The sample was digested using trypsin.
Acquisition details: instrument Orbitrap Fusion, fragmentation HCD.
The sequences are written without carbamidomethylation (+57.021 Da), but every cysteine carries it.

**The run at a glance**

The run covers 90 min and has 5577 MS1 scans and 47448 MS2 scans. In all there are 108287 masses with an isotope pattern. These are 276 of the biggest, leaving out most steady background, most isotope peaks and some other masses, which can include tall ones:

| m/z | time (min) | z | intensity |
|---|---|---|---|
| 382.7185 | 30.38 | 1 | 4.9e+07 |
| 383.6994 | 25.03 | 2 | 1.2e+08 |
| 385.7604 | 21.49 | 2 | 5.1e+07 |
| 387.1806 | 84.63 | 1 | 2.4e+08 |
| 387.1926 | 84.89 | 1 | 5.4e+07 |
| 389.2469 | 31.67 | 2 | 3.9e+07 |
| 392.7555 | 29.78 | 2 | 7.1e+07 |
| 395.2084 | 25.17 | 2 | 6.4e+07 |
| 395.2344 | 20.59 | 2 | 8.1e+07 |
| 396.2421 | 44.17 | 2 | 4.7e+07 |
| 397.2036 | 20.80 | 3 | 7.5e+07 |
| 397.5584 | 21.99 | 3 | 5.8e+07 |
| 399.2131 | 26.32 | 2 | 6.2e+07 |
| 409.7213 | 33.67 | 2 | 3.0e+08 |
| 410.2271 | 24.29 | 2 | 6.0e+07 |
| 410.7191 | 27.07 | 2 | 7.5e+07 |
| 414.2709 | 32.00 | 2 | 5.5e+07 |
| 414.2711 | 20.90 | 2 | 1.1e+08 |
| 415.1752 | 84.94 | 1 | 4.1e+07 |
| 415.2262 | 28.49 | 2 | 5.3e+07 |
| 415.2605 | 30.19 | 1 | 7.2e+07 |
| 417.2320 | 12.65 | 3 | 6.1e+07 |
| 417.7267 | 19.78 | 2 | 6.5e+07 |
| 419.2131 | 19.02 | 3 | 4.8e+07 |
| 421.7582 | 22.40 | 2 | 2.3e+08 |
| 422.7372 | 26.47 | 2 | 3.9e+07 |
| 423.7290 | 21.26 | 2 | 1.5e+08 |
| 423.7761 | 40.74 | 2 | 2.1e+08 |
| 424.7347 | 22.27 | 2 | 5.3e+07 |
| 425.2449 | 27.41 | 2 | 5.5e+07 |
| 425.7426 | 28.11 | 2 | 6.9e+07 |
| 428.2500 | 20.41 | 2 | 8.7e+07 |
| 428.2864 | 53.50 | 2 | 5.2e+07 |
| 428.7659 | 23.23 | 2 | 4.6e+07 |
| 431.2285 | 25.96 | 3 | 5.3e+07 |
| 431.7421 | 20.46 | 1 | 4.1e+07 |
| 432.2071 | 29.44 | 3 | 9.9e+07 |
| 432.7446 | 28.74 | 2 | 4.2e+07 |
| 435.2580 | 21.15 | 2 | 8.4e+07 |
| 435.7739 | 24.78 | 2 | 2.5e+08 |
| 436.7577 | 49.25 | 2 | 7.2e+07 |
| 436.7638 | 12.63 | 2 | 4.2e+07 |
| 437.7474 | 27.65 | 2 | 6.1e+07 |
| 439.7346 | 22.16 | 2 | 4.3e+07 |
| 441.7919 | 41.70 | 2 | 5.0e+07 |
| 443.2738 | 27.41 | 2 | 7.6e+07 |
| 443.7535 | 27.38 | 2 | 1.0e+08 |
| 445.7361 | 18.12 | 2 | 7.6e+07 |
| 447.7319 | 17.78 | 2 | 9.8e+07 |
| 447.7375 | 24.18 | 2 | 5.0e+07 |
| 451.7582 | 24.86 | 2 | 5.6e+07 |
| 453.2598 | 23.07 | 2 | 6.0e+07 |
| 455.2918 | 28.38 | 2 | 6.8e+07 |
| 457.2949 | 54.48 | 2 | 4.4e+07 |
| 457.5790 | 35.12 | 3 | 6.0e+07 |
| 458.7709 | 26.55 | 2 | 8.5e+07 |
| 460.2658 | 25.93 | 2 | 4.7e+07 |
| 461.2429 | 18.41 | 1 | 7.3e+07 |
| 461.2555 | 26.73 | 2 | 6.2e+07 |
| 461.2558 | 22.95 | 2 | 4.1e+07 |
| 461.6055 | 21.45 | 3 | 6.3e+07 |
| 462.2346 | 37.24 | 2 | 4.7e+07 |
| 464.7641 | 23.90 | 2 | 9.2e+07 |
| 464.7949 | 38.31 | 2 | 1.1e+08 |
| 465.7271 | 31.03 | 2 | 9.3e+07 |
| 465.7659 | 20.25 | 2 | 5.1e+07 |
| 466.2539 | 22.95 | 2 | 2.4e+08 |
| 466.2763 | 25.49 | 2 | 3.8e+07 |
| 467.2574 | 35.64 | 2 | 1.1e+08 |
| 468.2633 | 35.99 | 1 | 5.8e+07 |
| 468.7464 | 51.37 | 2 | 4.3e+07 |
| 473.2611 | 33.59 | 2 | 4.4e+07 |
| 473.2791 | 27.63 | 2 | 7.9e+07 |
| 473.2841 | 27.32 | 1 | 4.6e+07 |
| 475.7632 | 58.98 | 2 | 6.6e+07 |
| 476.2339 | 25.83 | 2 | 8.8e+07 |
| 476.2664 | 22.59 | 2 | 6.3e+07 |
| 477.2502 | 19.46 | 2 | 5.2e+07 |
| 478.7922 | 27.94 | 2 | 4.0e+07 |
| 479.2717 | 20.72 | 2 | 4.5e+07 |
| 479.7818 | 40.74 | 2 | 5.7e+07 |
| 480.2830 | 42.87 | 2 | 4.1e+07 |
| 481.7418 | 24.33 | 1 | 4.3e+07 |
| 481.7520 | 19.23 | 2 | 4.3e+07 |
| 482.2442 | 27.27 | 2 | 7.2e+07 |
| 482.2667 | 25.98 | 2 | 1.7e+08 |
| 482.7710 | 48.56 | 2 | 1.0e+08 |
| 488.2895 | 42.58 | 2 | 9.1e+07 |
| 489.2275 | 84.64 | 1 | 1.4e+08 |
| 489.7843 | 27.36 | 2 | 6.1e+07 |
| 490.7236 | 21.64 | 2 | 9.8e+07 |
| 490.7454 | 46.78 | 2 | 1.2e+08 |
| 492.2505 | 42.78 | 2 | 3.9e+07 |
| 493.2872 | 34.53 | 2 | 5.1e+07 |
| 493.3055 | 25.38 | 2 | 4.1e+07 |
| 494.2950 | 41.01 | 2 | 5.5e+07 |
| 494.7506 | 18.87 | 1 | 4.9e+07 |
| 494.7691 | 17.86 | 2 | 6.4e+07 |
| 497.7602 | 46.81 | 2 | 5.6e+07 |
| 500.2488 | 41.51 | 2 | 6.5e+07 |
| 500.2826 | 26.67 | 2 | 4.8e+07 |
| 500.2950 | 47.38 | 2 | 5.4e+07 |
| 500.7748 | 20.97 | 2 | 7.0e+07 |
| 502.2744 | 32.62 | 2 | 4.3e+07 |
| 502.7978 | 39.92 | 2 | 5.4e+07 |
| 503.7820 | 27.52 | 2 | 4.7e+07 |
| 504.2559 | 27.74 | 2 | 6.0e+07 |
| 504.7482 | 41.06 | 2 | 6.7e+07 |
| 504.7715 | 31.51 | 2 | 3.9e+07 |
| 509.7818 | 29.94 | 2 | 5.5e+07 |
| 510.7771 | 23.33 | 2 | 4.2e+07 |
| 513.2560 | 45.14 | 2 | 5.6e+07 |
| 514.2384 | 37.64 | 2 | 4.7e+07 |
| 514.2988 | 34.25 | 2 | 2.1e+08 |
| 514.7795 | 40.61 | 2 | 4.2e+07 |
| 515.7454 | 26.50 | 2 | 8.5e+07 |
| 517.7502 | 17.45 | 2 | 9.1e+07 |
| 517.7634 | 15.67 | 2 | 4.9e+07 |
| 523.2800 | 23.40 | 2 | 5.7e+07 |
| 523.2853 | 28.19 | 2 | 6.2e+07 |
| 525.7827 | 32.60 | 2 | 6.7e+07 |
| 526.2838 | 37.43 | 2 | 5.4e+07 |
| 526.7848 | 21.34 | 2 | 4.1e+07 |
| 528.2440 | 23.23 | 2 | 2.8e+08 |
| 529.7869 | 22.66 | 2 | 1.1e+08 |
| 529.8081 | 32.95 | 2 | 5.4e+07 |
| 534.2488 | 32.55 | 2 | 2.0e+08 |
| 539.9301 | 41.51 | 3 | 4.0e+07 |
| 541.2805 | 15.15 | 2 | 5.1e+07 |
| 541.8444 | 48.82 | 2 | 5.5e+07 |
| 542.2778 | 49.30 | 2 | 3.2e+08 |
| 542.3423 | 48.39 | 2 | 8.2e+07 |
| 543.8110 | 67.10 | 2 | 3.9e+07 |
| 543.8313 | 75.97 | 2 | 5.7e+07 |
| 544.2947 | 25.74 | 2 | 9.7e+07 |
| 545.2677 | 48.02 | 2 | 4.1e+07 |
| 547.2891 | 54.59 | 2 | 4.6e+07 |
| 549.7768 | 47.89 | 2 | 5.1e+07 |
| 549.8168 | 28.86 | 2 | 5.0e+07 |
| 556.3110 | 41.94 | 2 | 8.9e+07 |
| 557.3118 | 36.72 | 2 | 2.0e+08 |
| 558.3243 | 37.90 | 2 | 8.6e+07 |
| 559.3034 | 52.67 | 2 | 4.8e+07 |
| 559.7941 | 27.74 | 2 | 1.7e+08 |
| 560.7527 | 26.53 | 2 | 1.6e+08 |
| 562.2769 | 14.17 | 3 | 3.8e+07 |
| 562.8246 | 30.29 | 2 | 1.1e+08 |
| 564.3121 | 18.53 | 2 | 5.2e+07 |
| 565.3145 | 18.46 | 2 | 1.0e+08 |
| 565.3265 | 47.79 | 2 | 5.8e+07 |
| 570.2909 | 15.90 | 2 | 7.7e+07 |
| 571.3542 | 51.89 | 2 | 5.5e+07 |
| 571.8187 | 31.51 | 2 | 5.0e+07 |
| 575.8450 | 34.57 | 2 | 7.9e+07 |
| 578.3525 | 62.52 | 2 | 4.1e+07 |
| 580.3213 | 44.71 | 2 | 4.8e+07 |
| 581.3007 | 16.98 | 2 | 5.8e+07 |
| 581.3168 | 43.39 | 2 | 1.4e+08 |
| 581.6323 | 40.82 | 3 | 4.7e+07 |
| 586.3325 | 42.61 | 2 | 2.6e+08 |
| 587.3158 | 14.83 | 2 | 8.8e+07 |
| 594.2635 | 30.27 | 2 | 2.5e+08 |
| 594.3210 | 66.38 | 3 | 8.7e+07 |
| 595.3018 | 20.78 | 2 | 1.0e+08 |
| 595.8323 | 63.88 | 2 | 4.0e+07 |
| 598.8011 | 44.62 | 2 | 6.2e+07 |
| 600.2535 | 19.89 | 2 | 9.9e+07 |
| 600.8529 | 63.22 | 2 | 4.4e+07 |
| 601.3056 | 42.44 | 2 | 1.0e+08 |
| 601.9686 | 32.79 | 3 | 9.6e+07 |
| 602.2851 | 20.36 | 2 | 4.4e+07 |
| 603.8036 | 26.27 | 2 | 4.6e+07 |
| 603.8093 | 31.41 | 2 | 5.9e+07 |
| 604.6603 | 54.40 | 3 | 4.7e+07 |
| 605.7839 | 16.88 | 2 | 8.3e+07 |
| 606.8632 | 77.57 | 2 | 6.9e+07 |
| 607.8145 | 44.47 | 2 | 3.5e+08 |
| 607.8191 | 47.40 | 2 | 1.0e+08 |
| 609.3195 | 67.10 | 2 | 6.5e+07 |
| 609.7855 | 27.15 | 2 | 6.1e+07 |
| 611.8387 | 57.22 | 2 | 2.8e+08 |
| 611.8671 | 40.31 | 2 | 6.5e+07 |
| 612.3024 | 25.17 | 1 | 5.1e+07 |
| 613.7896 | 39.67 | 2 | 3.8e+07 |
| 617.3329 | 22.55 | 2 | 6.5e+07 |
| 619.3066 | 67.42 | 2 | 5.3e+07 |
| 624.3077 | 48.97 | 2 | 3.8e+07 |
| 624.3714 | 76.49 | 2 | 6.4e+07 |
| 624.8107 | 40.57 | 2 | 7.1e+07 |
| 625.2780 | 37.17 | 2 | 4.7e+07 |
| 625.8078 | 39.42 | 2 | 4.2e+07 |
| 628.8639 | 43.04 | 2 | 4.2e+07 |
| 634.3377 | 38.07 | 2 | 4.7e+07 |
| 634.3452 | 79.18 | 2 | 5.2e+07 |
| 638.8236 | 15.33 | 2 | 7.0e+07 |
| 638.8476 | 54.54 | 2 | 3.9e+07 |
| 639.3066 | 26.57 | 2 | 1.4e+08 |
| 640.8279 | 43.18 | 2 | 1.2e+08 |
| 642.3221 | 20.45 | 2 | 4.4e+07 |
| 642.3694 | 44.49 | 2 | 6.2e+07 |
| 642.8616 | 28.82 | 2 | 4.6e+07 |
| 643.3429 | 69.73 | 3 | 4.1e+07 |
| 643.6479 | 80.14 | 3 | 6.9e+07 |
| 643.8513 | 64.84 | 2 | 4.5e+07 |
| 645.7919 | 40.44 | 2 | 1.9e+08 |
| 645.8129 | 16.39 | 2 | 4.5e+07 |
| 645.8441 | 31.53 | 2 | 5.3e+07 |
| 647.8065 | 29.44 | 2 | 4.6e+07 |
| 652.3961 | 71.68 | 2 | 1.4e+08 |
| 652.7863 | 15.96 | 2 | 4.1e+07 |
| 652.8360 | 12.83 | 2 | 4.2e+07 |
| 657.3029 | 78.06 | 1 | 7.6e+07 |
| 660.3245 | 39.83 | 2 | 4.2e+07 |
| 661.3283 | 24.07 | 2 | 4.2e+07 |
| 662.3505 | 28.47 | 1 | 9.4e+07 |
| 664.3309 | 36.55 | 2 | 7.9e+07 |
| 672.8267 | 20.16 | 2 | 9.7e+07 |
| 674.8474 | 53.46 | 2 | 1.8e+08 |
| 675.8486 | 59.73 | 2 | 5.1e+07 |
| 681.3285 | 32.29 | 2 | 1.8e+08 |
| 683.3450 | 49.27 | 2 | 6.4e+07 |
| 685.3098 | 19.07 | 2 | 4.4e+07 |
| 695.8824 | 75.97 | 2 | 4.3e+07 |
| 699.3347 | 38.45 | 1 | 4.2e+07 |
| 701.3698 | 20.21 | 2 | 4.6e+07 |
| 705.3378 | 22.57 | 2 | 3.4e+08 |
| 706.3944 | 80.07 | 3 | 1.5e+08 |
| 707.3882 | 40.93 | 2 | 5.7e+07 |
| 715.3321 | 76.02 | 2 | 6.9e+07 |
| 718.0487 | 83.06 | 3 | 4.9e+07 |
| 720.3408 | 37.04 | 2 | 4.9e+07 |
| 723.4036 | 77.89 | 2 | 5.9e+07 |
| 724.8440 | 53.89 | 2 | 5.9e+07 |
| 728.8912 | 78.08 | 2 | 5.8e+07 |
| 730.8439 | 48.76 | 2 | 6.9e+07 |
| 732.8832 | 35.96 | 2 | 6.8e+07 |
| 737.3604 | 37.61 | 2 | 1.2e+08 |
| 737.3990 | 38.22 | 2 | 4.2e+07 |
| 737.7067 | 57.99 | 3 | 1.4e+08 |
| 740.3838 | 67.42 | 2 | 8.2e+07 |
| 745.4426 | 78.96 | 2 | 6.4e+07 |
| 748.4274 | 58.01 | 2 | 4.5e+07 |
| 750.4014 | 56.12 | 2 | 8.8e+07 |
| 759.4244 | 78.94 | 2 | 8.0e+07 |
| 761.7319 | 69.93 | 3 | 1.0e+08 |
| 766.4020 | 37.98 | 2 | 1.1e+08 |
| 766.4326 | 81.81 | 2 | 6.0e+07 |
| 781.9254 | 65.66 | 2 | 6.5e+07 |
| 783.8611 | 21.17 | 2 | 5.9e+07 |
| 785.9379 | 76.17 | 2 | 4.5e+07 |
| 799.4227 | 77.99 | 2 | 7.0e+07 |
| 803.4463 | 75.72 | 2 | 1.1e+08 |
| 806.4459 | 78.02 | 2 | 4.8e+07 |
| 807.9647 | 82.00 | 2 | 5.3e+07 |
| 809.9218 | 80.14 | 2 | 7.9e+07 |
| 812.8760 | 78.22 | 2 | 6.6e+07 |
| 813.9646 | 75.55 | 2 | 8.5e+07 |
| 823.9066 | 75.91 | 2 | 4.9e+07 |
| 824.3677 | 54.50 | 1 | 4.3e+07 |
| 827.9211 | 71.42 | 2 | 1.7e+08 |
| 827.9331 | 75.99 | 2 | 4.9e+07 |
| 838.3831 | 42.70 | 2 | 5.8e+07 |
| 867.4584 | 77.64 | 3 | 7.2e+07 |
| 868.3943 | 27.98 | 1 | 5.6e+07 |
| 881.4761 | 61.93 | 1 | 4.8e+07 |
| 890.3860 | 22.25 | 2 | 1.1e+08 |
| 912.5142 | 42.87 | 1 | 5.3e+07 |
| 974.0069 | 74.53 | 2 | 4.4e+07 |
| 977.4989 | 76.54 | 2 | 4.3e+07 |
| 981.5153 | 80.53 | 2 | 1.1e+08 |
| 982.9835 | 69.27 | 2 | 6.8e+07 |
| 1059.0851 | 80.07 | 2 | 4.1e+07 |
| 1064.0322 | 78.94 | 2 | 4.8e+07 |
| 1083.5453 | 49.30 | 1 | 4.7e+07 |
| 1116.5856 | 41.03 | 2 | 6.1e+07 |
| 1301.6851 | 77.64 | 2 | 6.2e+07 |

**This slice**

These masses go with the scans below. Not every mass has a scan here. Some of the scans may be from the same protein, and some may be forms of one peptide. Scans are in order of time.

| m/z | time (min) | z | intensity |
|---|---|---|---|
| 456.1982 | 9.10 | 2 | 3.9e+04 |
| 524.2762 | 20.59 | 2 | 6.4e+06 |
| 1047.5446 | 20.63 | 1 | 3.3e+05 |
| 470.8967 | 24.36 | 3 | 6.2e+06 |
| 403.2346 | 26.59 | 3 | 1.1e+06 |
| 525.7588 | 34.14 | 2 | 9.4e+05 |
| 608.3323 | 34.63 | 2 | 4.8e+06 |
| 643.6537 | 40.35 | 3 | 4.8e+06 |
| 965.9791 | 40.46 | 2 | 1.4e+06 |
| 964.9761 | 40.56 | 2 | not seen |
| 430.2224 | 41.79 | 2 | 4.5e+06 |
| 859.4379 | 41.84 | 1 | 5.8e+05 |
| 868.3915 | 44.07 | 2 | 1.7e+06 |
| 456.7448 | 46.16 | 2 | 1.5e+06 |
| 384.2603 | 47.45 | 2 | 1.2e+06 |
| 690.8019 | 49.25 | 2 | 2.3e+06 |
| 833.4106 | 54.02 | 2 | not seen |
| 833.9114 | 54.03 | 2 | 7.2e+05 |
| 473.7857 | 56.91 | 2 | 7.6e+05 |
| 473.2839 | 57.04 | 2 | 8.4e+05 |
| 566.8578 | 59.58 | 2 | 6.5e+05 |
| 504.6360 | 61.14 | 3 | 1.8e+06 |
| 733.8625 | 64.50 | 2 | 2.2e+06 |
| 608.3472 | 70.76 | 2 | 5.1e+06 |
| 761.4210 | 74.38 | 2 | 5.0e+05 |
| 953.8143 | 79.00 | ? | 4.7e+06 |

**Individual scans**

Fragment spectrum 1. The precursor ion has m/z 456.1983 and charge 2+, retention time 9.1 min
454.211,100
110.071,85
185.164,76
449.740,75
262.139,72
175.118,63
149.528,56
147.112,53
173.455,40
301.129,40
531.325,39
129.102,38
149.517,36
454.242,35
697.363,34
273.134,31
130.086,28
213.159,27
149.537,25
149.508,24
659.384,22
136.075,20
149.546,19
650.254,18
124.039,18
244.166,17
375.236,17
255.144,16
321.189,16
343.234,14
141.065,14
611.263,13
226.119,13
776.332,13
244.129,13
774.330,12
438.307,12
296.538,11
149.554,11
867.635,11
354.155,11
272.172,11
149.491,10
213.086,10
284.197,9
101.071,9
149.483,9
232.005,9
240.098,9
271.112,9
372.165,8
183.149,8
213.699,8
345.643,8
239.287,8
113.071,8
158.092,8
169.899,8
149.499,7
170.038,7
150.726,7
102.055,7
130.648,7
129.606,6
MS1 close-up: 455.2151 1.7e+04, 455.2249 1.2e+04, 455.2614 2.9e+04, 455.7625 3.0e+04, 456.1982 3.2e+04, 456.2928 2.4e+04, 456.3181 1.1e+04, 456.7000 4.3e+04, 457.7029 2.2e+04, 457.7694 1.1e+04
Hits:
1. HYAYDDK (99%)
Fragment ions:
| m/z | ion |
|---|---|
| 147.112 | y1 |
| 262.139 | y2 |
| 611.263 | y5 |
| 774.330 | y6 |
| 301.129 | b2 |
| 372.165 | b3 |
| 650.254 | b5 |
| 129.102 | y1-H2O |
| 130.086 | y1-NH3 |
| 244.129 | y2-H2O |
| 354.155 | b3-H2O |
| 273.134 | a2 |
| 110.071 | imm. H |
| 136.075 | imm. Y |

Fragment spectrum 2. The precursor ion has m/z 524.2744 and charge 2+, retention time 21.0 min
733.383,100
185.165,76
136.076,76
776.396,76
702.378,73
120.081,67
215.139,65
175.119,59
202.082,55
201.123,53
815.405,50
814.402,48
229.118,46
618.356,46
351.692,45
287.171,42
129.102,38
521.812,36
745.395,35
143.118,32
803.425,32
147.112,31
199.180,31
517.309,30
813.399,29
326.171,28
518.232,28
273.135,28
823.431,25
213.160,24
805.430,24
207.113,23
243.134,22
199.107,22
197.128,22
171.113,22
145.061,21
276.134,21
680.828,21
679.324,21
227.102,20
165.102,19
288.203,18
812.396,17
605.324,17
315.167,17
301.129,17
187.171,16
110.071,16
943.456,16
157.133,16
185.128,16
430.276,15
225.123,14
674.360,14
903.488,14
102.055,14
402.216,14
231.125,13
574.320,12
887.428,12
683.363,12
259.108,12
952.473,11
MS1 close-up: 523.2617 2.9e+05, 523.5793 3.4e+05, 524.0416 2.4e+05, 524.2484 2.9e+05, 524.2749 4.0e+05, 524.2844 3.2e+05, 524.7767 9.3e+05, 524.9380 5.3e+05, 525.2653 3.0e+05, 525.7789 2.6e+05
Hits:
1. SGGLDTSAALR (99%)
Fragment ions:
| m/z | ion |
|---|---|
| 175.119 | y1 |
| 288.203 | y2 |
| 430.276 | y4 |
| 517.309 | y5 |
| 618.356 | y6 |
| 733.383 | y7 |
| 903.488 | y9 |
| 145.061 | b2 |
| 202.082 | b3 |
| 315.167 | b4 |
| 287.171 | a4 |

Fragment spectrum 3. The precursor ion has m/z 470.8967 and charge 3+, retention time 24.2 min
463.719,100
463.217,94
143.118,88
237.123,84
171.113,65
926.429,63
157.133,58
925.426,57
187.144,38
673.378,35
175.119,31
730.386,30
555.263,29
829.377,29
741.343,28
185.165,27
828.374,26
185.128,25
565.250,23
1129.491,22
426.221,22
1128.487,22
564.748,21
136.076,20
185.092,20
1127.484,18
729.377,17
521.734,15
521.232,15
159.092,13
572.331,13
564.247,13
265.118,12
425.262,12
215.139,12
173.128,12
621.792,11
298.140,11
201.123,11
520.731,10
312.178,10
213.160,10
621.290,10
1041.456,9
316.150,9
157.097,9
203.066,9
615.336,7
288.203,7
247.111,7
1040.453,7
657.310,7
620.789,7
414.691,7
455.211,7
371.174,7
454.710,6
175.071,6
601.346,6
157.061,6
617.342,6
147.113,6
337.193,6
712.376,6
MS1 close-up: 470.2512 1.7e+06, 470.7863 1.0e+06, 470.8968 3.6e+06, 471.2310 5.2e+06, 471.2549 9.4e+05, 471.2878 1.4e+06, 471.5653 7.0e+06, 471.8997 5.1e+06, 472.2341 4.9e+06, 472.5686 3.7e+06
Hits:
1. VAISDPSWENHR (99%)
Fragment ions:
| m/z | ion |
|---|---|
| 175.119 | y1 |
| 312.178 | y2 |
| 426.221 | y3 |
| 555.263 | y4 |
| 741.343 | y5 |
| 371.174 | y5^2 |
| 828.374 | y6 |
| 414.691 | y6^2 |
| 925.426 | y7 |
| 463.217 | y7^2 |
| 1040.453 | y8 |
| 520.731 | y8^2 |
| 1127.484 | y9 |
| 564.247 | y9^2 |
| 620.789 | y10^2 |
| 171.113 | b2 |
| 143.118 | a2 |
| 298.140 | internal-ISD-H2O |
| 316.150 | internal-ISD |
| 159.092 | imm. W |
| 463.719 | y7^2 isotope |
| 621.290 | y10^2 isotope |
| 621.792 | y10^2 2nd isotope |
| 926.429 | y7 isotope |
| 1128.487 | y9 isotope |
| 1129.491 | y9 2nd isotope |

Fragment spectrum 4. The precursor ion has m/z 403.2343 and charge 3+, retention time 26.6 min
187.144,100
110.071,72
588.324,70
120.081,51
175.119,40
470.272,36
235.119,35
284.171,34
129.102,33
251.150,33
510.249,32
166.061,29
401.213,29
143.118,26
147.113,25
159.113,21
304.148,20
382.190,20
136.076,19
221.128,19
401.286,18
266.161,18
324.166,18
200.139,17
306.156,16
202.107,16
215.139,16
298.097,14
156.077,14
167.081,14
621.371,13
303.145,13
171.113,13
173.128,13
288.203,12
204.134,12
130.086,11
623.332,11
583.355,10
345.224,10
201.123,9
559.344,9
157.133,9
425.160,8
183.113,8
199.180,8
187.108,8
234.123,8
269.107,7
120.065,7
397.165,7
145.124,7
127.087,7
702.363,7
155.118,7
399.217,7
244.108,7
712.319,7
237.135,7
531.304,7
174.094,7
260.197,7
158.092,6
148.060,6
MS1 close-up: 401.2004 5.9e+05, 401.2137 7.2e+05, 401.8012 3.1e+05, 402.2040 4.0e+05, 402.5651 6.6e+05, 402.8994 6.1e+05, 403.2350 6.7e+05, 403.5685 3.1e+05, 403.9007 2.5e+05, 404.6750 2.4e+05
Hits:
1. IHMQLLSVHK selected as M+2 (99%)
Fragment ions:
| m/z | ion |
|---|---|
| 147.113 | y1 |
| 284.171 | y2 |
| 470.272 | y4 |
| 583.355 | y5 |
| 251.150 | b2 |
| 382.190 | b3 |
| 510.249 | b4 |
| 623.332 | b5 |
| 129.102 | y1-H2O |
| 130.086 | y1-NH3 |
| 266.161 | y2-H2O |
| 306.156 | internal-SVH-H2O |
| 324.166 | internal-SVH |
| 397.165 | internal-HMQ |
| 110.071 | imm. H |

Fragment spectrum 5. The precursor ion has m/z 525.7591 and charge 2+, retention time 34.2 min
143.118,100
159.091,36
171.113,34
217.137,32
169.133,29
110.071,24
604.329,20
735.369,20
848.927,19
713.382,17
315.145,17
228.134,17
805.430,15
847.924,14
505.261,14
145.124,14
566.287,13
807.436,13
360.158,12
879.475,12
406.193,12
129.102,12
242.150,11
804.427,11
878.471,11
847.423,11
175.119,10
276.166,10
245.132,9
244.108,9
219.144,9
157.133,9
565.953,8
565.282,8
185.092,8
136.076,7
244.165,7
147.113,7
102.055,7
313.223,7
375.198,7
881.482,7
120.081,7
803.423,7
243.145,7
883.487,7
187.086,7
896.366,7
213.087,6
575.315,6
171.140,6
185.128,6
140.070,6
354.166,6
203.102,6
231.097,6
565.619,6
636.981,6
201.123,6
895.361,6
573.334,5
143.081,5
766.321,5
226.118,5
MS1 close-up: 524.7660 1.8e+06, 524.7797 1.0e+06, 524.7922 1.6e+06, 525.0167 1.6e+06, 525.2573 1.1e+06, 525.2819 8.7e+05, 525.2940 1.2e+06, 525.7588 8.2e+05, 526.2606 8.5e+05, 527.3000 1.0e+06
Hits:
1. AGWMVVSGDK selected as M+1 (90%)
Fragment ions:
| m/z | ion |
|---|---|
| 147.113 | y1 |
| 406.193 | y4 |
| 505.261 | y5 |
| 604.329 | y6 |
| 735.369 | y7 |
| 315.145 | b3 |
| 129.102 | y1-H2O |
| 159.091 | imm. W |

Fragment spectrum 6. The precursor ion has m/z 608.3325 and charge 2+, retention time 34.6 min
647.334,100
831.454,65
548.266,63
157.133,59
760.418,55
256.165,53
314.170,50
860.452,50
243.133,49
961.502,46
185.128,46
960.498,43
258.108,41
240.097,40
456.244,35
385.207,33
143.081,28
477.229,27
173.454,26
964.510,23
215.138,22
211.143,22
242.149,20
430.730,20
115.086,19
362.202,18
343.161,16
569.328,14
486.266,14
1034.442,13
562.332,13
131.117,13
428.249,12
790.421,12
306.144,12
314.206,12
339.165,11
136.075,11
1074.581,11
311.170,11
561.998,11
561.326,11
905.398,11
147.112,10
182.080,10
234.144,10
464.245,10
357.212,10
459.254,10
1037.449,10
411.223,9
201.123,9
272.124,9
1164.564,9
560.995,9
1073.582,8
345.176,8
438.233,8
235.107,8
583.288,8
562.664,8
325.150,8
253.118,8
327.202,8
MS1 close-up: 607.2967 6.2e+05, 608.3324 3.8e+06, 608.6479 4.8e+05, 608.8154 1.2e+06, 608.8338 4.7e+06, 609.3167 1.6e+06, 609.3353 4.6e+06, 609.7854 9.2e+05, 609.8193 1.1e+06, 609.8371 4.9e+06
Hits:
1. AALEAIVADQSK (99%)
Fragment ions:
| m/z | ion |
|---|---|
| 147.112 | y1 |
| 234.144 | y2 |
| 362.202 | y3 |
| 477.229 | y4 |
| 548.266 | y5 |
| 647.334 | y6 |
| 760.418 | y7 |
| 831.454 | y8 |
| 960.498 | y9 |
| 1073.582 | y10 |
| 143.081 | b2 |
| 256.165 | b3 |
| 385.207 | b4 |
| 456.244 | b5 |
| 569.328 | b6 |
| 345.176 | y3-NH3 |
| 438.233 | b5-H2O |
| 964.510 | b10-H2O |
| 115.086 | a2 |
| 357.212 | a4 |
| 428.249 | a5 |
| 157.133 | internal-AL-CO |
| 185.128 | internal-AL |
| 215.138 | internal-LE-CO |
| 243.133 | internal-LE |
| 314.170 | internal-ALE |
| 961.502 | y9 isotope |
| 1074.581 | y10 isotope |

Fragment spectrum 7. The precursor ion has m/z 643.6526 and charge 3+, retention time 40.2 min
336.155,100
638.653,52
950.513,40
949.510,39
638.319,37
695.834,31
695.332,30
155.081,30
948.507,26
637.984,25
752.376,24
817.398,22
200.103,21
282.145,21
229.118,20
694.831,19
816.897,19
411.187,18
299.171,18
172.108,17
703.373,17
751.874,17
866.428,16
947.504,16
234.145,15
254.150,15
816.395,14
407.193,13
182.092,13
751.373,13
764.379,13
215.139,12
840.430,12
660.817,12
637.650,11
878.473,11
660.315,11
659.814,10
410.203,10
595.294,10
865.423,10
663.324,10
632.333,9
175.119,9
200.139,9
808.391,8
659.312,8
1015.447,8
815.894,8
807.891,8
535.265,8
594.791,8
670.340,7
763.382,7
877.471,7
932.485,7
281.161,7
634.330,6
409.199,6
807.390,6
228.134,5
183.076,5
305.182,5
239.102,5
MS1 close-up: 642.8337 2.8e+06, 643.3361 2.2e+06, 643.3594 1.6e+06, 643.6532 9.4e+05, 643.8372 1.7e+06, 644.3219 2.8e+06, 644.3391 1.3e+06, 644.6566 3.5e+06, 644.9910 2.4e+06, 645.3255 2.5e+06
Hits:
1. QAVELAESNFHAAANAASK (99%)
Fragment ions:
| m/z | ion |
|---|---|
| 234.145 | y2 |
| 305.182 | y3 |
| 632.333 | y7 |
| 703.373 | y8 |
| 840.430 | y9 |
| 594.791 | y12^2 |
| 659.312 | y13^2 |
| 694.831 | y14^2 |
| 751.373 | y15^2 |
| 815.894 | y16^2 |
| 865.423 | y17^2 |
| 200.103 | b2 |
| 299.171 | b3 |
| 182.092 | b2-H2O |
| 183.076 | b2-NH3 |
| 281.161 | b3-H2O |
| 282.145 | b3-NH3 |
| 410.203 | b4-H2O |
| 411.187 | b4-NH3 |
| 172.108 | a2 |
| 637.650 | prec-H2O^3 |
| 637.984 | prec-NH3^3 |
| 595.294 | y12^2 isotope |
| 638.319 | prec-NH3^3 isotope |
| 638.653 | prec-NH3^3 2nd isotope |
| 659.814 | y13^2 isotope |
| 660.315 | y13^2 2nd isotope |
| 660.817 | y13^2 3rd isotope |
| 695.332 | y14^2 isotope |
| 695.834 | y14^2 2nd isotope |
| 751.874 | y15^2 isotope |
| 752.376 | y15^2 2nd isotope |
| 816.395 | y16^2 isotope |
| 816.897 | y16^2 2nd isotope |
| 817.398 | y16^2 3rd isotope |

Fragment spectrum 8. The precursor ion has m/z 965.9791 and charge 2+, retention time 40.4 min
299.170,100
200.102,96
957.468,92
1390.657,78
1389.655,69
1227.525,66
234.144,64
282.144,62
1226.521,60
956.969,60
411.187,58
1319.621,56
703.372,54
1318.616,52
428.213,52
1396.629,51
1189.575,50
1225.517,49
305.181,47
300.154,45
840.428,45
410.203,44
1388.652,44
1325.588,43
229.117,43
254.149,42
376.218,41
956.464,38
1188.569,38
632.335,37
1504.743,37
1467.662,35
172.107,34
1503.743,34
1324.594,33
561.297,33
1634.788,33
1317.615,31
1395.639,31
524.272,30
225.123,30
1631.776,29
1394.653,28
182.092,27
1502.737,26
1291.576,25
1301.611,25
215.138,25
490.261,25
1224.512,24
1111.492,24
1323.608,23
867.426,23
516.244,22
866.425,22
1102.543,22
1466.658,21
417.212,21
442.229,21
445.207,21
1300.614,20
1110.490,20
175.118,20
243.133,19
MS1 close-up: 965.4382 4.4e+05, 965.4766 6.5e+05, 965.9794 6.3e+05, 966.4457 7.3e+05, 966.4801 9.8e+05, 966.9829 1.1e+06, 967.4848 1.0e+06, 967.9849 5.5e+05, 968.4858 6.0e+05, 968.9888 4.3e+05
Hits:
1. QAVELAESNFHAAANAASK selected as M+2 (99%)
Fragment ions:
| m/z | ion |
|---|---|
| 234.144 | y2 |
| 305.181 | y3 |
| 376.218 | y4 |
| 490.261 | y5 |
| 561.297 | y6 |
| 632.335 | y7 |
| 703.372 | y8 |
| 840.428 | y9 |
| 1188.569 | y12 |
| 1317.615 | y13 |
| 1388.652 | y14 |
| 200.102 | b2 |
| 299.170 | b3 |
| 428.213 | b4 |
| 182.092 | b2-H2O |
| 282.144 | b3-NH3 |
| 410.203 | b4-H2O |
| 411.187 | b4-NH3 |
| 524.272 | b5-NH3 |
| 172.107 | a2 |
| 956.464 | prec-NH3^2 |
| 300.154 | internal-AVE |
| 956.969 | prec-NH3^2 isotope |
| 957.468 | prec-NH3^2 2nd isotope |
| 1189.575 | y12 isotope |
| 1318.616 | y13 isotope |
| 1319.621 | y13 2nd isotope |
| 1389.655 | y14 isotope |
| 1390.657 | y14 2nd isotope |

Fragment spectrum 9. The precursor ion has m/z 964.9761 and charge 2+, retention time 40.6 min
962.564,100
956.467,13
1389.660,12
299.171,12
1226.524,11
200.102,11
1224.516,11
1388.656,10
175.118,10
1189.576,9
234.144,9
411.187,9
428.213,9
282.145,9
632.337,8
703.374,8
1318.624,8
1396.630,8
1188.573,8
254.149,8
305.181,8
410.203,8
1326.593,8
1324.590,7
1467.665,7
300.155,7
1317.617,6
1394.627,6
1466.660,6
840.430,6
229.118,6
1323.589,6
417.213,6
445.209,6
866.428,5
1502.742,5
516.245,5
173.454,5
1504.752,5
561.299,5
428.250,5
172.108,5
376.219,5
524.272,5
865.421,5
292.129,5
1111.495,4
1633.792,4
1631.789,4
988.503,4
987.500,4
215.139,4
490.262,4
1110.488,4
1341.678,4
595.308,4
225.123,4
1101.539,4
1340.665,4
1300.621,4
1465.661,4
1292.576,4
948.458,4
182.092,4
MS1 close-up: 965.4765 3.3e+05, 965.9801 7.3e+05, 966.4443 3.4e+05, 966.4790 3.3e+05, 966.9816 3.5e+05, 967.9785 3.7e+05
Same neutral mass as scan 7, in a different charge state and at about the same time. Recurring here: that scan's b2, b3, y2, y3, y7, y8, y9 and y17^2.
Hits:
1. QAVELAESNFHAAANAASK (99%)
Fragment ions:
| m/z | ion |
|---|---|
| 234.144 | y2 |
| 305.181 | y3 |
| 376.219 | y4 |
| 490.262 | y5 |
| 561.299 | y6 |
| 632.337 | y7 |
| 703.374 | y8 |
| 840.430 | y9 |
| 987.500 | y10 |
| 1101.539 | y11 |
| 1188.573 | y12 |
| 1317.617 | y13 |
| 1388.656 | y14 |
| 865.421 | y17^2 |
| 200.102 | b2 |
| 299.171 | b3 |
| 428.213 | b4 |
| 182.092 | b2-H2O |
| 282.145 | b3-NH3 |
| 410.203 | b4-H2O |
| 411.187 | b4-NH3 |
| 524.272 | b5-NH3 |
| 595.308 | b6-NH3 |
| 172.108 | a2 |
| 956.467 | prec-NH3^2 |
| 988.503 | y10 isotope |
| 1189.576 | y12 isotope |
| 1318.624 | y13 isotope |
| 1389.660 | y14 isotope |
Likely also present: ELGYAAVDDETTQQTMR [z=2] - y1 175.118, b3 300.155, y10 1224.516, y11 1323.589, y12 1394.627, y13 1465.661

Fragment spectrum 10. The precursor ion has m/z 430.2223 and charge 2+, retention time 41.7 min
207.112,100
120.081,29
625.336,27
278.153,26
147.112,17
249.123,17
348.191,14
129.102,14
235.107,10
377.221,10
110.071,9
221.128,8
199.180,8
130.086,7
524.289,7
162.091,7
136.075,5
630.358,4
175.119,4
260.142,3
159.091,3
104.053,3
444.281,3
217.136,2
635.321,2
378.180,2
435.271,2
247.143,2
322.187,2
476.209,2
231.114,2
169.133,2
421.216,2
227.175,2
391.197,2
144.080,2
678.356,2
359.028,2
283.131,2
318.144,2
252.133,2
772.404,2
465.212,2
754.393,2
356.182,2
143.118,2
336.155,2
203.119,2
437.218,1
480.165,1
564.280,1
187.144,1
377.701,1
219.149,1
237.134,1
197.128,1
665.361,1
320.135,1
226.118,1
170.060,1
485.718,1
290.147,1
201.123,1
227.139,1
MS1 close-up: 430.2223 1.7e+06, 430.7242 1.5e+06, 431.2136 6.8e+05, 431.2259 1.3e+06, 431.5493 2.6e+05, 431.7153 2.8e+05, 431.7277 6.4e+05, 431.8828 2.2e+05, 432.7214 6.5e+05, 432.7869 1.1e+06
Hits:
1. SFTFVMK (99%)
Fragment ions:
| m/z | ion |
|---|---|
| 147.112 | y1 |
| 278.153 | y2 |
| 377.221 | y3 |
| 524.289 | y4 |
| 625.336 | y5 |
| 772.404 | y6 |
| 235.107 | b2 |
| 336.155 | b3 |
| 129.102 | y1-H2O |
| 130.086 | y1-NH3 |
| 260.142 | y2-H2O |
| 754.393 | y6-H2O |
| 377.701 | y6-H2O^2 |
| 318.144 | b3-H2O |
| 465.212 | b4-H2O |
| 564.280 | b5-H2O |
| 207.112 | a2 |
| 421.216 | prec-H2O^2 |
| 203.119 | internal-VM-CO |
| 219.149 | internal-FV-CO |
| 221.128 | internal-FT-CO |
| 231.114 | internal-VM |
| 247.143 | internal-FV |
| 249.123 | internal-FT |
| 348.191 | internal-TFV |
| 104.053 | imm. M |
| 120.081 | imm. F |

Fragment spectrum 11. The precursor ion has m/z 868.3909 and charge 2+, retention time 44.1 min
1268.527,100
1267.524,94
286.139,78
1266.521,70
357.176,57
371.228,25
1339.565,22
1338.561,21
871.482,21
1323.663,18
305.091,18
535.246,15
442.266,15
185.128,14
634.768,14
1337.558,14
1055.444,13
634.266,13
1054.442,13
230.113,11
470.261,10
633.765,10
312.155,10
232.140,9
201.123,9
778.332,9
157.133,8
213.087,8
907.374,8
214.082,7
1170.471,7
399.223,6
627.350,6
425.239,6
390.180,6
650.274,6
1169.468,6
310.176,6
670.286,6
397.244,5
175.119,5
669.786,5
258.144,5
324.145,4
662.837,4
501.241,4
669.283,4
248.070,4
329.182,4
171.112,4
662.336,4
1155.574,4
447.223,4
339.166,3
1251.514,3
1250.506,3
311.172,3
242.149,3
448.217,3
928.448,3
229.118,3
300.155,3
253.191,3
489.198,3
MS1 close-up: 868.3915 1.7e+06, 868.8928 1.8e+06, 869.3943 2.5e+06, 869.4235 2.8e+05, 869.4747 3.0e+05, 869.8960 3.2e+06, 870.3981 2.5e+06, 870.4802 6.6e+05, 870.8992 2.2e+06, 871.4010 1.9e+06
Hits:
1. LGDIAPDFEQDSSEGR (99%)
Fragment ions:
| m/z | ion |
|---|---|
| 175.119 | y1 |
| 232.140 | y2 |
| 448.217 | y4 |
| 535.246 | y5 |
| 650.274 | y6 |
| 778.332 | y7 |
| 907.374 | y8 |
| 1054.442 | y9 |
| 1169.468 | y10 |
| 1266.521 | y11 |
| 633.765 | y11^2 |
| 1337.558 | y12 |
| 669.283 | y12^2 |
| 171.112 | b2 |
| 286.139 | b3 |
| 399.223 | b4 |
| 470.261 | b5 |
| 258.144 | a3 |
| 371.228 | a4 |
| 442.266 | a5 |
| 300.155 | internal-DIA |
| 357.176 | internal-GDIA |
| 489.198 | internal-PDFE |
| 634.266 | y11^2 isotope |
| 634.768 | y11^2 2nd isotope |
| 669.786 | y12^2 isotope |
| 670.286 | y12^2 2nd isotope |
| 1055.444 | y9 isotope |
| 1170.471 | y10 isotope |
| 1267.524 | y11 isotope |
| 1268.527 | y11 2nd isotope |
| 1338.561 | y12 isotope |
| 1339.565 | y12 2nd isotope |

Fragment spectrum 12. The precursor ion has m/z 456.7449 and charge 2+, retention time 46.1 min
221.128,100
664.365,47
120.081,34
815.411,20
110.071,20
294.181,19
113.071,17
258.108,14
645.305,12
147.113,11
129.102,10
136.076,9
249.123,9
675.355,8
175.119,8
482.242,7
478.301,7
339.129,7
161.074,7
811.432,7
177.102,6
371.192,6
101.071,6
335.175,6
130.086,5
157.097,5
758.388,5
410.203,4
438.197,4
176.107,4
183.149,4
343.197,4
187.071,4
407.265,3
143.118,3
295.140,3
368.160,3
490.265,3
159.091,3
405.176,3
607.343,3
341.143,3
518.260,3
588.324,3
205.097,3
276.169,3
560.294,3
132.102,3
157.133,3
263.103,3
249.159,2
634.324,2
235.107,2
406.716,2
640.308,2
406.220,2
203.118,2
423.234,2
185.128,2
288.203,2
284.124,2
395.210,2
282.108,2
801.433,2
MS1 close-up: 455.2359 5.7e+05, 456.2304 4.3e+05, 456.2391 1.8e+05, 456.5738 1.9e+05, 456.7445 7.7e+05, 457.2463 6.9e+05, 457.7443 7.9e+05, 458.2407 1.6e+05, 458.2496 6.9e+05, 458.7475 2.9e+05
Hits:
1. TFGEALFK (99%)
Fragment ions:
| m/z | ion |
|---|---|
| 147.113 | y1 |
| 294.181 | y2 |
| 407.265 | y3 |
| 478.301 | y4 |
| 607.343 | y5 |
| 664.365 | y6 |
| 811.432 | y7 |
| 406.220 | y7^2 |
| 249.123 | b2 |
| 129.102 | y1-H2O |
| 130.086 | y1-NH3 |
| 276.169 | y2-H2O |
| 221.128 | a2 |
| 157.133 | internal-AL-CO |
| 177.102 | internal-FG-CO |
| 185.128 | internal-AL |
| 187.071 | internal-GE |
| 205.097 | internal-FG |
| 258.108 | internal-GEA |
| 371.192 | internal-GEAL |
| 405.176 | internal-FGEA |
| 120.081 | imm. F |
Likely also present: VGIYFGMK [z=2] - b2 157.097, y3 335.175, y4 482.242, y5 645.305, y6 758.388, y7 815.411

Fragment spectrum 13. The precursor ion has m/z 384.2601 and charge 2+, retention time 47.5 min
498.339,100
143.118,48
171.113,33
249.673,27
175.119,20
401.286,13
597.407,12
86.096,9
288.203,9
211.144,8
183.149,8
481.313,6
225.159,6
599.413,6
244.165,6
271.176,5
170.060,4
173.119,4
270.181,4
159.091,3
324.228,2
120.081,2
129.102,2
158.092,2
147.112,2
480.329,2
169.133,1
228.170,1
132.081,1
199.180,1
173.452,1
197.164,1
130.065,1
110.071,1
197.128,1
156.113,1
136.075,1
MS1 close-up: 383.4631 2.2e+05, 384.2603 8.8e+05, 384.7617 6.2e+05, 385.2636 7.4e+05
Hits:
1. GLVPLLR (75%)
Fragment ions:
| m/z | ion |
|---|---|
| 175.119 | y1 |
| 288.203 | y2 |
| 401.286 | y3 |
| 498.339 | y4 |
| 249.673 | y4^2 |
| 597.407 | y5 |
| 171.113 | b2 |
| 270.181 | b3 |
| 158.092 | y1-NH3 |
| 271.176 | y2-NH3 |
| 480.329 | y4-H2O |
| 481.313 | y4-NH3 |
| 143.118 | a2 |
| 169.133 | internal-VP-CO |
| 183.149 | internal-PL-CO |
| 197.128 | internal-VP |
| 211.144 | internal-PL |
| 324.228 | internal-PLL |
| 86.096 | imm. L/I |

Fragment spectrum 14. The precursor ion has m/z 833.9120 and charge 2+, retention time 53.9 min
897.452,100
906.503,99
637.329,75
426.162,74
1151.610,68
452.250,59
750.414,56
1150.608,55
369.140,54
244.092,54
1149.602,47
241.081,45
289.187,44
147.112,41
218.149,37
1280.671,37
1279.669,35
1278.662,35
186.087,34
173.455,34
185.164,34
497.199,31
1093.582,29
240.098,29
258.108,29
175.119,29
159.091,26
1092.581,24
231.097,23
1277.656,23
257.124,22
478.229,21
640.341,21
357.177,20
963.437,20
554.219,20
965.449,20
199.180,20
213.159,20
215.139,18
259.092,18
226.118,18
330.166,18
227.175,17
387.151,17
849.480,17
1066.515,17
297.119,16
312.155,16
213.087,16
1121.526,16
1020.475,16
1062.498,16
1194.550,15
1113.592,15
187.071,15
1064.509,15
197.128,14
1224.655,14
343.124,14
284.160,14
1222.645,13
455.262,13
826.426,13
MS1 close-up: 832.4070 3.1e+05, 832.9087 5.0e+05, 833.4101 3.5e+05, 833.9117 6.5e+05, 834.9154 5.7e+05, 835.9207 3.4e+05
Hits:
1. EEQGAGWGVIGQYAAK selected as M+3 (99%)
Fragment ions:
| m/z | ion |
|---|---|
| 147.112 | y1 |
| 218.149 | y2 |
| 289.187 | y3 |
| 452.250 | y4 |
| 637.329 | y6 |
| 750.414 | y7 |
| 849.480 | y8 |
| 906.503 | y9 |
| 1092.581 | y10 |
| 1149.602 | y11 |
| 1277.656 | y13 |
| 259.092 | b2 |
| 387.151 | b3 |
| 241.081 | b2-H2O |
| 369.140 | b3-H2O |
| 426.162 | b4-H2O |
| 497.199 | b5-H2O |
| 554.219 | b6-H2O |
| 1194.550 | b12-H2O |
| 231.097 | a2 |
| 185.164 | internal-VI-CO |
| 186.087 | internal-QG |
| 213.159 | internal-VI |
| 240.098 | internal-EQ-H2O |
| 257.124 | internal-QGA |
| 258.108 | internal-EQ |
| 159.091 | imm. W |
| 1093.582 | y10 isotope |
| 1150.608 | y11 isotope |
| 1151.610 | y11 2nd isotope |
| 1278.662 | y13 isotope |
| 1279.669 | y13 2nd isotope |
| 1280.671 | y13 3rd isotope |

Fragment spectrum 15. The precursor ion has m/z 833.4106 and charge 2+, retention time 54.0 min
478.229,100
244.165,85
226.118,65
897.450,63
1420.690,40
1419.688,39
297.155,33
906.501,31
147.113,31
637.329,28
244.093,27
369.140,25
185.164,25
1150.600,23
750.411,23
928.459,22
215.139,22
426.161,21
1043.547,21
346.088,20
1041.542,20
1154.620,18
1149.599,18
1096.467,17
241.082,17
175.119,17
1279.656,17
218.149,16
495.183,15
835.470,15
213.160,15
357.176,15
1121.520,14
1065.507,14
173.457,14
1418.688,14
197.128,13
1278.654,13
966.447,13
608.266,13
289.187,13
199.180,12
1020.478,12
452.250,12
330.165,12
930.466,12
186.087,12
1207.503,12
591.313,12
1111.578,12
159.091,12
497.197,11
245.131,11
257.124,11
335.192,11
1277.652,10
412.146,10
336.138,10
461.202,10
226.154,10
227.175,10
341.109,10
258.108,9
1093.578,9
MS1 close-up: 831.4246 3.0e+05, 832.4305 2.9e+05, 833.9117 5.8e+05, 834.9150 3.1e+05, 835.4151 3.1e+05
Hits:
1. EEQGAGWGVIGQYAAK selected as M+2 (99%)
Fragment ions:
| m/z | ion |
|---|---|
| 147.113 | y1 |
| 218.149 | y2 |
| 289.187 | y3 |
| 452.250 | y4 |
| 637.329 | y6 |
| 750.411 | y7 |
| 906.501 | y9 |
| 1149.599 | y11 |
| 1277.652 | y13 |
| 241.082 | b2-H2O |
| 369.140 | b3-H2O |
| 426.161 | b4-H2O |
| 497.197 | b5-H2O |
| 186.087 | internal-GAG |
| 257.124 | internal-QGA |
| 159.091 | imm. W |
| 1150.600 | y11 isotope |
| 1278.654 | y13 isotope |
| 1279.656 | y13 2nd isotope |

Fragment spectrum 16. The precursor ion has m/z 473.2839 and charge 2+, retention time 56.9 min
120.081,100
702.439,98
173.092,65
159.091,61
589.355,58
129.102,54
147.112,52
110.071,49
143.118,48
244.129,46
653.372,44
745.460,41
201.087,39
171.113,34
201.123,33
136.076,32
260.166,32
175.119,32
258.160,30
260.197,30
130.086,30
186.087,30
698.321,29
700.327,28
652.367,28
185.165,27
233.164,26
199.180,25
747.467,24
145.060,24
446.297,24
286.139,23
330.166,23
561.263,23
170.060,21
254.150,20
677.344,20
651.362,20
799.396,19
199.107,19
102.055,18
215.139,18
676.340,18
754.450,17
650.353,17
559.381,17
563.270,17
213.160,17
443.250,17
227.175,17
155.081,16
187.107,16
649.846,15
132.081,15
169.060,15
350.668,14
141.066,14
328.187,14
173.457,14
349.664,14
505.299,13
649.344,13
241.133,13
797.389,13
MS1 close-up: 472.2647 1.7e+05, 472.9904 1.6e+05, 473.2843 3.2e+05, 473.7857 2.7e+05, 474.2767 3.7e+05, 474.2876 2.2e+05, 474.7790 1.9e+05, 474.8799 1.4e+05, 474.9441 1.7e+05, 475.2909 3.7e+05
Hits:
1. SGVLTDLLK (99%)
Fragment ions:
| m/z | ion |
|---|---|
| 147.112 | y1 |
| 260.197 | y2 |
| 589.355 | y5 |
| 702.439 | y6 |
| 145.060 | b2 |
| 244.129 | b3 |
| 129.102 | y1-H2O |
| 130.086 | y1-NH3 |

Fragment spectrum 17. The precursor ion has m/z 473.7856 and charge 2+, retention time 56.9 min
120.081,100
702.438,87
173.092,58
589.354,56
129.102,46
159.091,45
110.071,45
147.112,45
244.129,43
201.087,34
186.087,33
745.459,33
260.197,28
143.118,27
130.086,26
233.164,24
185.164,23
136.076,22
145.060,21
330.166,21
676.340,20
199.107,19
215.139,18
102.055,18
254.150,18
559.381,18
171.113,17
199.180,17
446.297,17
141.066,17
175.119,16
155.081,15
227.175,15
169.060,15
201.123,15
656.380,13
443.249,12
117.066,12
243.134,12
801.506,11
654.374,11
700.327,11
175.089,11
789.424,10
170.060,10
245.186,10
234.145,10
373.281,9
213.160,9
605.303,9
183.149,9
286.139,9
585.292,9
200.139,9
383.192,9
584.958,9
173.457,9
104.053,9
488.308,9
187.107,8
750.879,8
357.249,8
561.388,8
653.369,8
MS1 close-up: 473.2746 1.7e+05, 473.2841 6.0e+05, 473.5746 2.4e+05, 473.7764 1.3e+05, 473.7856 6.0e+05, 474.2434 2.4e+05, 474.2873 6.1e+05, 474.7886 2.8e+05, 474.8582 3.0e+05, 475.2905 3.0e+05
Hits:
1. SGVLTDLLK selected as M+1 (99%)
Fragment ions:
| m/z | ion |
|---|---|
| 147.112 | y1 |
| 260.197 | y2 |
| 373.281 | y3 |
| 488.308 | y4 |
| 589.354 | y5 |
| 702.438 | y6 |
| 801.506 | y7 |
| 145.060 | b2 |
| 244.129 | b3 |
| 129.102 | y1-H2O |
| 130.086 | y1-NH3 |
| 117.066 | a2 |
| 330.166 | internal-LTD |
| 443.249 | internal-LTDL |

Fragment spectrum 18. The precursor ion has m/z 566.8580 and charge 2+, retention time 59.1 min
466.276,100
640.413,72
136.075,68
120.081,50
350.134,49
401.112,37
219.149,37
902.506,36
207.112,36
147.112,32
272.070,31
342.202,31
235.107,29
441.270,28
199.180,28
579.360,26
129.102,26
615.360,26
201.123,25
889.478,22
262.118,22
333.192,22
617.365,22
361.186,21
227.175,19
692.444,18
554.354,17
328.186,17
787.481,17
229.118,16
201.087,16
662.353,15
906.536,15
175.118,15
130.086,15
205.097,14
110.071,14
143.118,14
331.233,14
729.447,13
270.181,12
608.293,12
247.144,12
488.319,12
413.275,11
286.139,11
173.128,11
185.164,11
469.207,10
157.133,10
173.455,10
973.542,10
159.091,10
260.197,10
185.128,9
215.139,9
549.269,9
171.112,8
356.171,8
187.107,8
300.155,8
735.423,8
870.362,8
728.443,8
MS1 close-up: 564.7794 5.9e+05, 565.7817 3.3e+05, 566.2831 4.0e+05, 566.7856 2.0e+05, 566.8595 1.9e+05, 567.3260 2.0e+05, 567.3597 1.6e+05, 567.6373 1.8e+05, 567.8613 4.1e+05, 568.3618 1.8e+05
Hits:
1. LLDVLIPPPR (99%)
Fragment ions:
| m/z | ion |
|---|---|
| 175.118 | y1 |
| 466.276 | y4 |
| 579.360 | y5 |
| 692.444 | y6 |
| 906.536 | y8 |
| 227.175 | b2 |
| 342.202 | b3 |
| 441.270 | b4 |
| 554.354 | b5 |
| 199.180 | a2 |
| 413.275 | a4 |
| 328.186 | internal-LDV |

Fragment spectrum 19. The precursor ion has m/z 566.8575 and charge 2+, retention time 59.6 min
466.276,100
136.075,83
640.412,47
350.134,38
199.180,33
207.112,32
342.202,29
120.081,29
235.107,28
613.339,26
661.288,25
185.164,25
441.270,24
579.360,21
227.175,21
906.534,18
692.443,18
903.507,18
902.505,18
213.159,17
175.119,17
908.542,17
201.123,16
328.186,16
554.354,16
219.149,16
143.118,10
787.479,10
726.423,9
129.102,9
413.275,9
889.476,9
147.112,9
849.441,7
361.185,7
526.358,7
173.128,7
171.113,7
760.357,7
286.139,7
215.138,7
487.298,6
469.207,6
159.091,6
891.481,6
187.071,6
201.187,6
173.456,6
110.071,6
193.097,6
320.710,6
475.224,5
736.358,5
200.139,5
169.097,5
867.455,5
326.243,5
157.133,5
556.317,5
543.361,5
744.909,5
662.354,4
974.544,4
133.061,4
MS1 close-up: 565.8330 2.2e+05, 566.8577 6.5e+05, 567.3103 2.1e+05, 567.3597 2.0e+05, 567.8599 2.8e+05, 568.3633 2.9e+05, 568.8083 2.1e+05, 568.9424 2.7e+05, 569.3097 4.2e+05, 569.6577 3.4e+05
Same precursor as scan 18 and at about the same time. The peaks in common include that scan's b3, b4, b5, y1, y4, y5, y6 and y8.
Hits:
1. LLDVLIPPPR (99%)
Fragment ions:
| m/z | ion |
|---|---|
| 175.119 | y1 |
| 466.276 | y4 |
| 579.360 | y5 |
| 692.443 | y6 |
| 906.534 | y8 |
| 227.175 | b2 |
| 342.202 | b3 |
| 441.270 | b4 |
| 554.354 | b5 |
| 199.180 | a2 |
| 413.275 | a4 |
| 526.358 | a5 |
| 326.243 | internal-VLI |
| 328.186 | internal-LDV |

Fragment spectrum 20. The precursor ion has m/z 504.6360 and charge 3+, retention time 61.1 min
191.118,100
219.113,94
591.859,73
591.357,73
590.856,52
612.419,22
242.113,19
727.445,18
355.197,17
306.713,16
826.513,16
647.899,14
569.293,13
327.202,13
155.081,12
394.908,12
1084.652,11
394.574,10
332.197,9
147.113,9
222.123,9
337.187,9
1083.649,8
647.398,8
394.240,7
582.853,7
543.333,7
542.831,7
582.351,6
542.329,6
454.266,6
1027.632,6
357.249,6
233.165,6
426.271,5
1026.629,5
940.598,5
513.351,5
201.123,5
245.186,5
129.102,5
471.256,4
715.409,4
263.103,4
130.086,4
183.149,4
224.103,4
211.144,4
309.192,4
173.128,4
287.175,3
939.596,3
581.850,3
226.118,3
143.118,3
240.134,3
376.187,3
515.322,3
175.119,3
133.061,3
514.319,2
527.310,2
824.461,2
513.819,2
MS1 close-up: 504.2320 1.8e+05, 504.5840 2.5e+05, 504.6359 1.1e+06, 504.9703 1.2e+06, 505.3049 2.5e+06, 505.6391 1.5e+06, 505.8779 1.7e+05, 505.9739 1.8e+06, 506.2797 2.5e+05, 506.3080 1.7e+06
Hits:
1. AFLPGSLVDVRPIK (99%)
Fragment ions:
| m/z | ion |
|---|---|
| 147.113 | y1 |
| 357.249 | y3 |
| 513.351 | y4 |
| 612.419 | y5 |
| 306.713 | y5^2 |
| 727.445 | y6 |
| 826.513 | y7 |
| 939.596 | y8 |
| 1026.629 | y9 |
| 513.819 | y9^2 |
| 1083.649 | y10 |
| 542.329 | y10^2 |
| 590.856 | y11^2 |
| 394.240 | y11^3 |
| 647.398 | y12^2 |
| 219.113 | b2 |
| 332.197 | b3 |
| 129.102 | y1-H2O |
| 130.086 | y1-NH3 |
| 581.850 | y11-H2O^2 |
| 191.118 | a2 |
| 155.081 | internal-PG |
| 173.128 | internal-SL-CO |
| 183.149 | internal-LP-CO |
| 201.123 | internal-SL |
| 211.144 | internal-LP |
| 224.103 | internal-PGS-H2O |
| 242.113 | internal-PGS |
| 355.197 | internal-LPGS |
| 454.266 | internal-PGSLV |
| 569.293 | internal-PGSLVD |
| 394.574 | y11^3 isotope |
| 394.908 | y11^3 2nd isotope |
| 514.319 | y9^2 isotope |
| 542.831 | y10^2 isotope |
| 543.333 | y10^2 2nd isotope |
| 591.357 | y11^2 isotope |
| 591.859 | y11^2 2nd isotope |
| 1027.632 | y9 isotope |

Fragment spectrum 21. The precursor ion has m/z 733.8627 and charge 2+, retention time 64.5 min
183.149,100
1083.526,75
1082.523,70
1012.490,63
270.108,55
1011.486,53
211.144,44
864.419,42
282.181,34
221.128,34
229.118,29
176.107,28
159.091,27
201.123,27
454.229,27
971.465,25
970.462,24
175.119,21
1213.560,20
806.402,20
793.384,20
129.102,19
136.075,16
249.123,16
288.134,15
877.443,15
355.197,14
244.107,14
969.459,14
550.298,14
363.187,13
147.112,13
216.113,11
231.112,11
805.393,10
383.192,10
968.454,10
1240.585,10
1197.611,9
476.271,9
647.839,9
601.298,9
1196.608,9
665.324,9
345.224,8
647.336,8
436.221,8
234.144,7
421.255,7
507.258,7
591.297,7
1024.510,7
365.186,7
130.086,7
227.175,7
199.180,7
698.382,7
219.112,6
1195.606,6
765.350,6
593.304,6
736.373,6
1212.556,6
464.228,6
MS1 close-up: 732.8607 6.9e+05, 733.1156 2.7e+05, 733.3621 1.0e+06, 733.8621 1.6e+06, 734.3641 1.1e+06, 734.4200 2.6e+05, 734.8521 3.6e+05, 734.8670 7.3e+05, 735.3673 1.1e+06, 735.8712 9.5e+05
Hits:
1. GDPIAFAQDEFVR selected as M+2 (99%)
Fragment ions:
| m/z | ion |
|---|---|
| 175.119 | y1 |
| 421.255 | y3 |
| 550.298 | y4 |
| 665.324 | y5 |
| 793.384 | y6 |
| 864.419 | y7 |
| 1011.486 | y8 |
| 1082.523 | y9 |
| 1195.606 | y10 |
| 270.108 | b3 |
| 383.192 | b4 |
| 454.229 | b5 |
| 601.298 | b6 |
| 436.221 | b5-H2O |
| 355.197 | a4 |
| 282.181 | internal-PIA |
| 1012.490 | y8 isotope |
| 1083.526 | y9 isotope |
| 1196.608 | y10 isotope |
| 1197.611 | y10 2nd isotope |

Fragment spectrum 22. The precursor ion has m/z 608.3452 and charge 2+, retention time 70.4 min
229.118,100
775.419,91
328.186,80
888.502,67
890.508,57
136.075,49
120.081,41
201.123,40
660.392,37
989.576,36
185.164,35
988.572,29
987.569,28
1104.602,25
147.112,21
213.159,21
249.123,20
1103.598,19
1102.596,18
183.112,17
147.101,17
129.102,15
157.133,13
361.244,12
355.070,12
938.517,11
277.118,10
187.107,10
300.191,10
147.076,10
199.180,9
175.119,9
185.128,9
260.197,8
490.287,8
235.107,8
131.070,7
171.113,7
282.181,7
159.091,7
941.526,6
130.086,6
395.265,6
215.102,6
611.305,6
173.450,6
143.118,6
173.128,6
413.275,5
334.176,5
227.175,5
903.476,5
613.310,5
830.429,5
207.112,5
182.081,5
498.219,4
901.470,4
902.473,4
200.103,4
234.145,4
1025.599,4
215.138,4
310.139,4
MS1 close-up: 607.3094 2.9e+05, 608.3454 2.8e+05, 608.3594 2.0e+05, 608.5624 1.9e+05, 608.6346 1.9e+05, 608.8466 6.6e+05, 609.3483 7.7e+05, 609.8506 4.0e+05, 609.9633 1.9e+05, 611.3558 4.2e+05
Hits:
1. LDVLDGLETIK (99%)
Fragment ions:
| m/z | ion |
|---|---|
| 147.112 | y1 |
| 260.197 | y2 |
| 361.244 | y3 |
| 490.287 | y4 |
| 660.392 | y6 |
| 775.419 | y7 |
| 888.502 | y8 |
| 987.569 | y9 |
| 1102.596 | y10 |
| 229.118 | b2 |
| 328.186 | b3 |
| 129.102 | y1-H2O |
| 130.086 | y1-NH3 |
| 201.123 | a2 |
| 300.191 | a3 |
| 143.118 | internal-GL-CO |
| 171.113 | internal-GL |
| 185.164 | internal-VL-CO |
| 187.107 | internal-DV-CO |
| 213.159 | internal-VL |
| 215.102 | internal-DV |
| 215.138 | internal-TI |
| 988.572 | y9 isotope |
| 989.576 | y9 2nd isotope |
| 1103.598 | y10 isotope |
| 1104.602 | y10 2nd isotope |

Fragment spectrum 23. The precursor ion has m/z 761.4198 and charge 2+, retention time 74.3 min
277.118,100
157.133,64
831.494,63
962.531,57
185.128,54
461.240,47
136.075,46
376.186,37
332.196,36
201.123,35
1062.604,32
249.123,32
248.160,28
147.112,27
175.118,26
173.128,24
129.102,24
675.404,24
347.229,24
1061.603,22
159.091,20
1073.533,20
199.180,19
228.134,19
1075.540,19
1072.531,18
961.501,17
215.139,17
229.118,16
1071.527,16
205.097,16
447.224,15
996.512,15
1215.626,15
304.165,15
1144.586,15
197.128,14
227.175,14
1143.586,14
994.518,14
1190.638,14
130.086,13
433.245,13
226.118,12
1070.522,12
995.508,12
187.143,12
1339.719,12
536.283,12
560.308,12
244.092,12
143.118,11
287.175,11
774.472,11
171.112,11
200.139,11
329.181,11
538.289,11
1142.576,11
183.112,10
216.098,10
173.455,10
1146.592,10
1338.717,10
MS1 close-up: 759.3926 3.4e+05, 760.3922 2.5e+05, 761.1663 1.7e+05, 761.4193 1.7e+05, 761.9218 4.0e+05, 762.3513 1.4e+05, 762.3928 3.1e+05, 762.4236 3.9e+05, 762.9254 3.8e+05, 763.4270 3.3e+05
Hits:
1. AIFEVMGVTNIVTK (99%)
Fragment ions:
| m/z | ion |
|---|---|
| 147.112 | y1 |
| 248.160 | y2 |
| 347.229 | y3 |
| 675.404 | y6 |
| 774.472 | y7 |
| 831.494 | y8 |
| 962.531 | y9 |
| 1061.603 | y10 |
| 1190.638 | y11 |
| 185.128 | b2 |
| 332.196 | b3 |
| 461.240 | b4 |
| 560.308 | b5 |
| 129.102 | y1-H2O |
| 130.086 | y1-NH3 |
| 157.133 | a2 |
| 433.245 | a4 |
| 329.181 | internal-TNI |
| 376.186 | internal-FEV |

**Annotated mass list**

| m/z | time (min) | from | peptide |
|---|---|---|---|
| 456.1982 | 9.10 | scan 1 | HYAYDDK |
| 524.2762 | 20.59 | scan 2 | SGGLDTSAALR |
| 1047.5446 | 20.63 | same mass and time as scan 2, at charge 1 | SGGLDTSAALR |
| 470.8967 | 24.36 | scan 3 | VAISDPSWENHR |
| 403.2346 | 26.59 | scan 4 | IHMQLLSVHK selected as M+2 |
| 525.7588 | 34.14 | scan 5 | AGWMVVSGDK selected as M+1 |
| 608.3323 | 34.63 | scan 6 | AALEAIVADQSK |
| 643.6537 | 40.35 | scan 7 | QAVELAESNFHAAANAASK |
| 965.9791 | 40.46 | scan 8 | QAVELAESNFHAAANAASK selected as M+2 |
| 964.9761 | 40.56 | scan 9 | QAVELAESNFHAAANAASK |
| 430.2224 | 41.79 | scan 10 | SFTFVMK |
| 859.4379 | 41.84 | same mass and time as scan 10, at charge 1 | SFTFVMK |
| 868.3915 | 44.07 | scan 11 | LGDIAPDFEQDSSEGR |
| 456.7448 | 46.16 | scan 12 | TFGEALFK |
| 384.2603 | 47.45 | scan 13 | GLVPLLR (uncertain) |
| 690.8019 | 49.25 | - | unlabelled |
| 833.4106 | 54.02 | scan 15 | EEQGAGWGVIGQYAAK selected as M+2 |
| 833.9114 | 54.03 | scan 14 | EEQGAGWGVIGQYAAK selected as M+3 |
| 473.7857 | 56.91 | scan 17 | SGVLTDLLK selected as M+1 |
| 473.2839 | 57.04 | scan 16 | SGVLTDLLK |
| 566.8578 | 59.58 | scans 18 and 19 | LLDVLIPPPR |
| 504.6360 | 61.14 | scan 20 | AFLPGSLVDVRPIK |
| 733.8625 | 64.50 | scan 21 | GDPIAFAQDEFVR selected as M+2 |
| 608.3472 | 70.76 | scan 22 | LDVLDGLETIK |
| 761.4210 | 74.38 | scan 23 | AIFEVMGVTNIVTK |
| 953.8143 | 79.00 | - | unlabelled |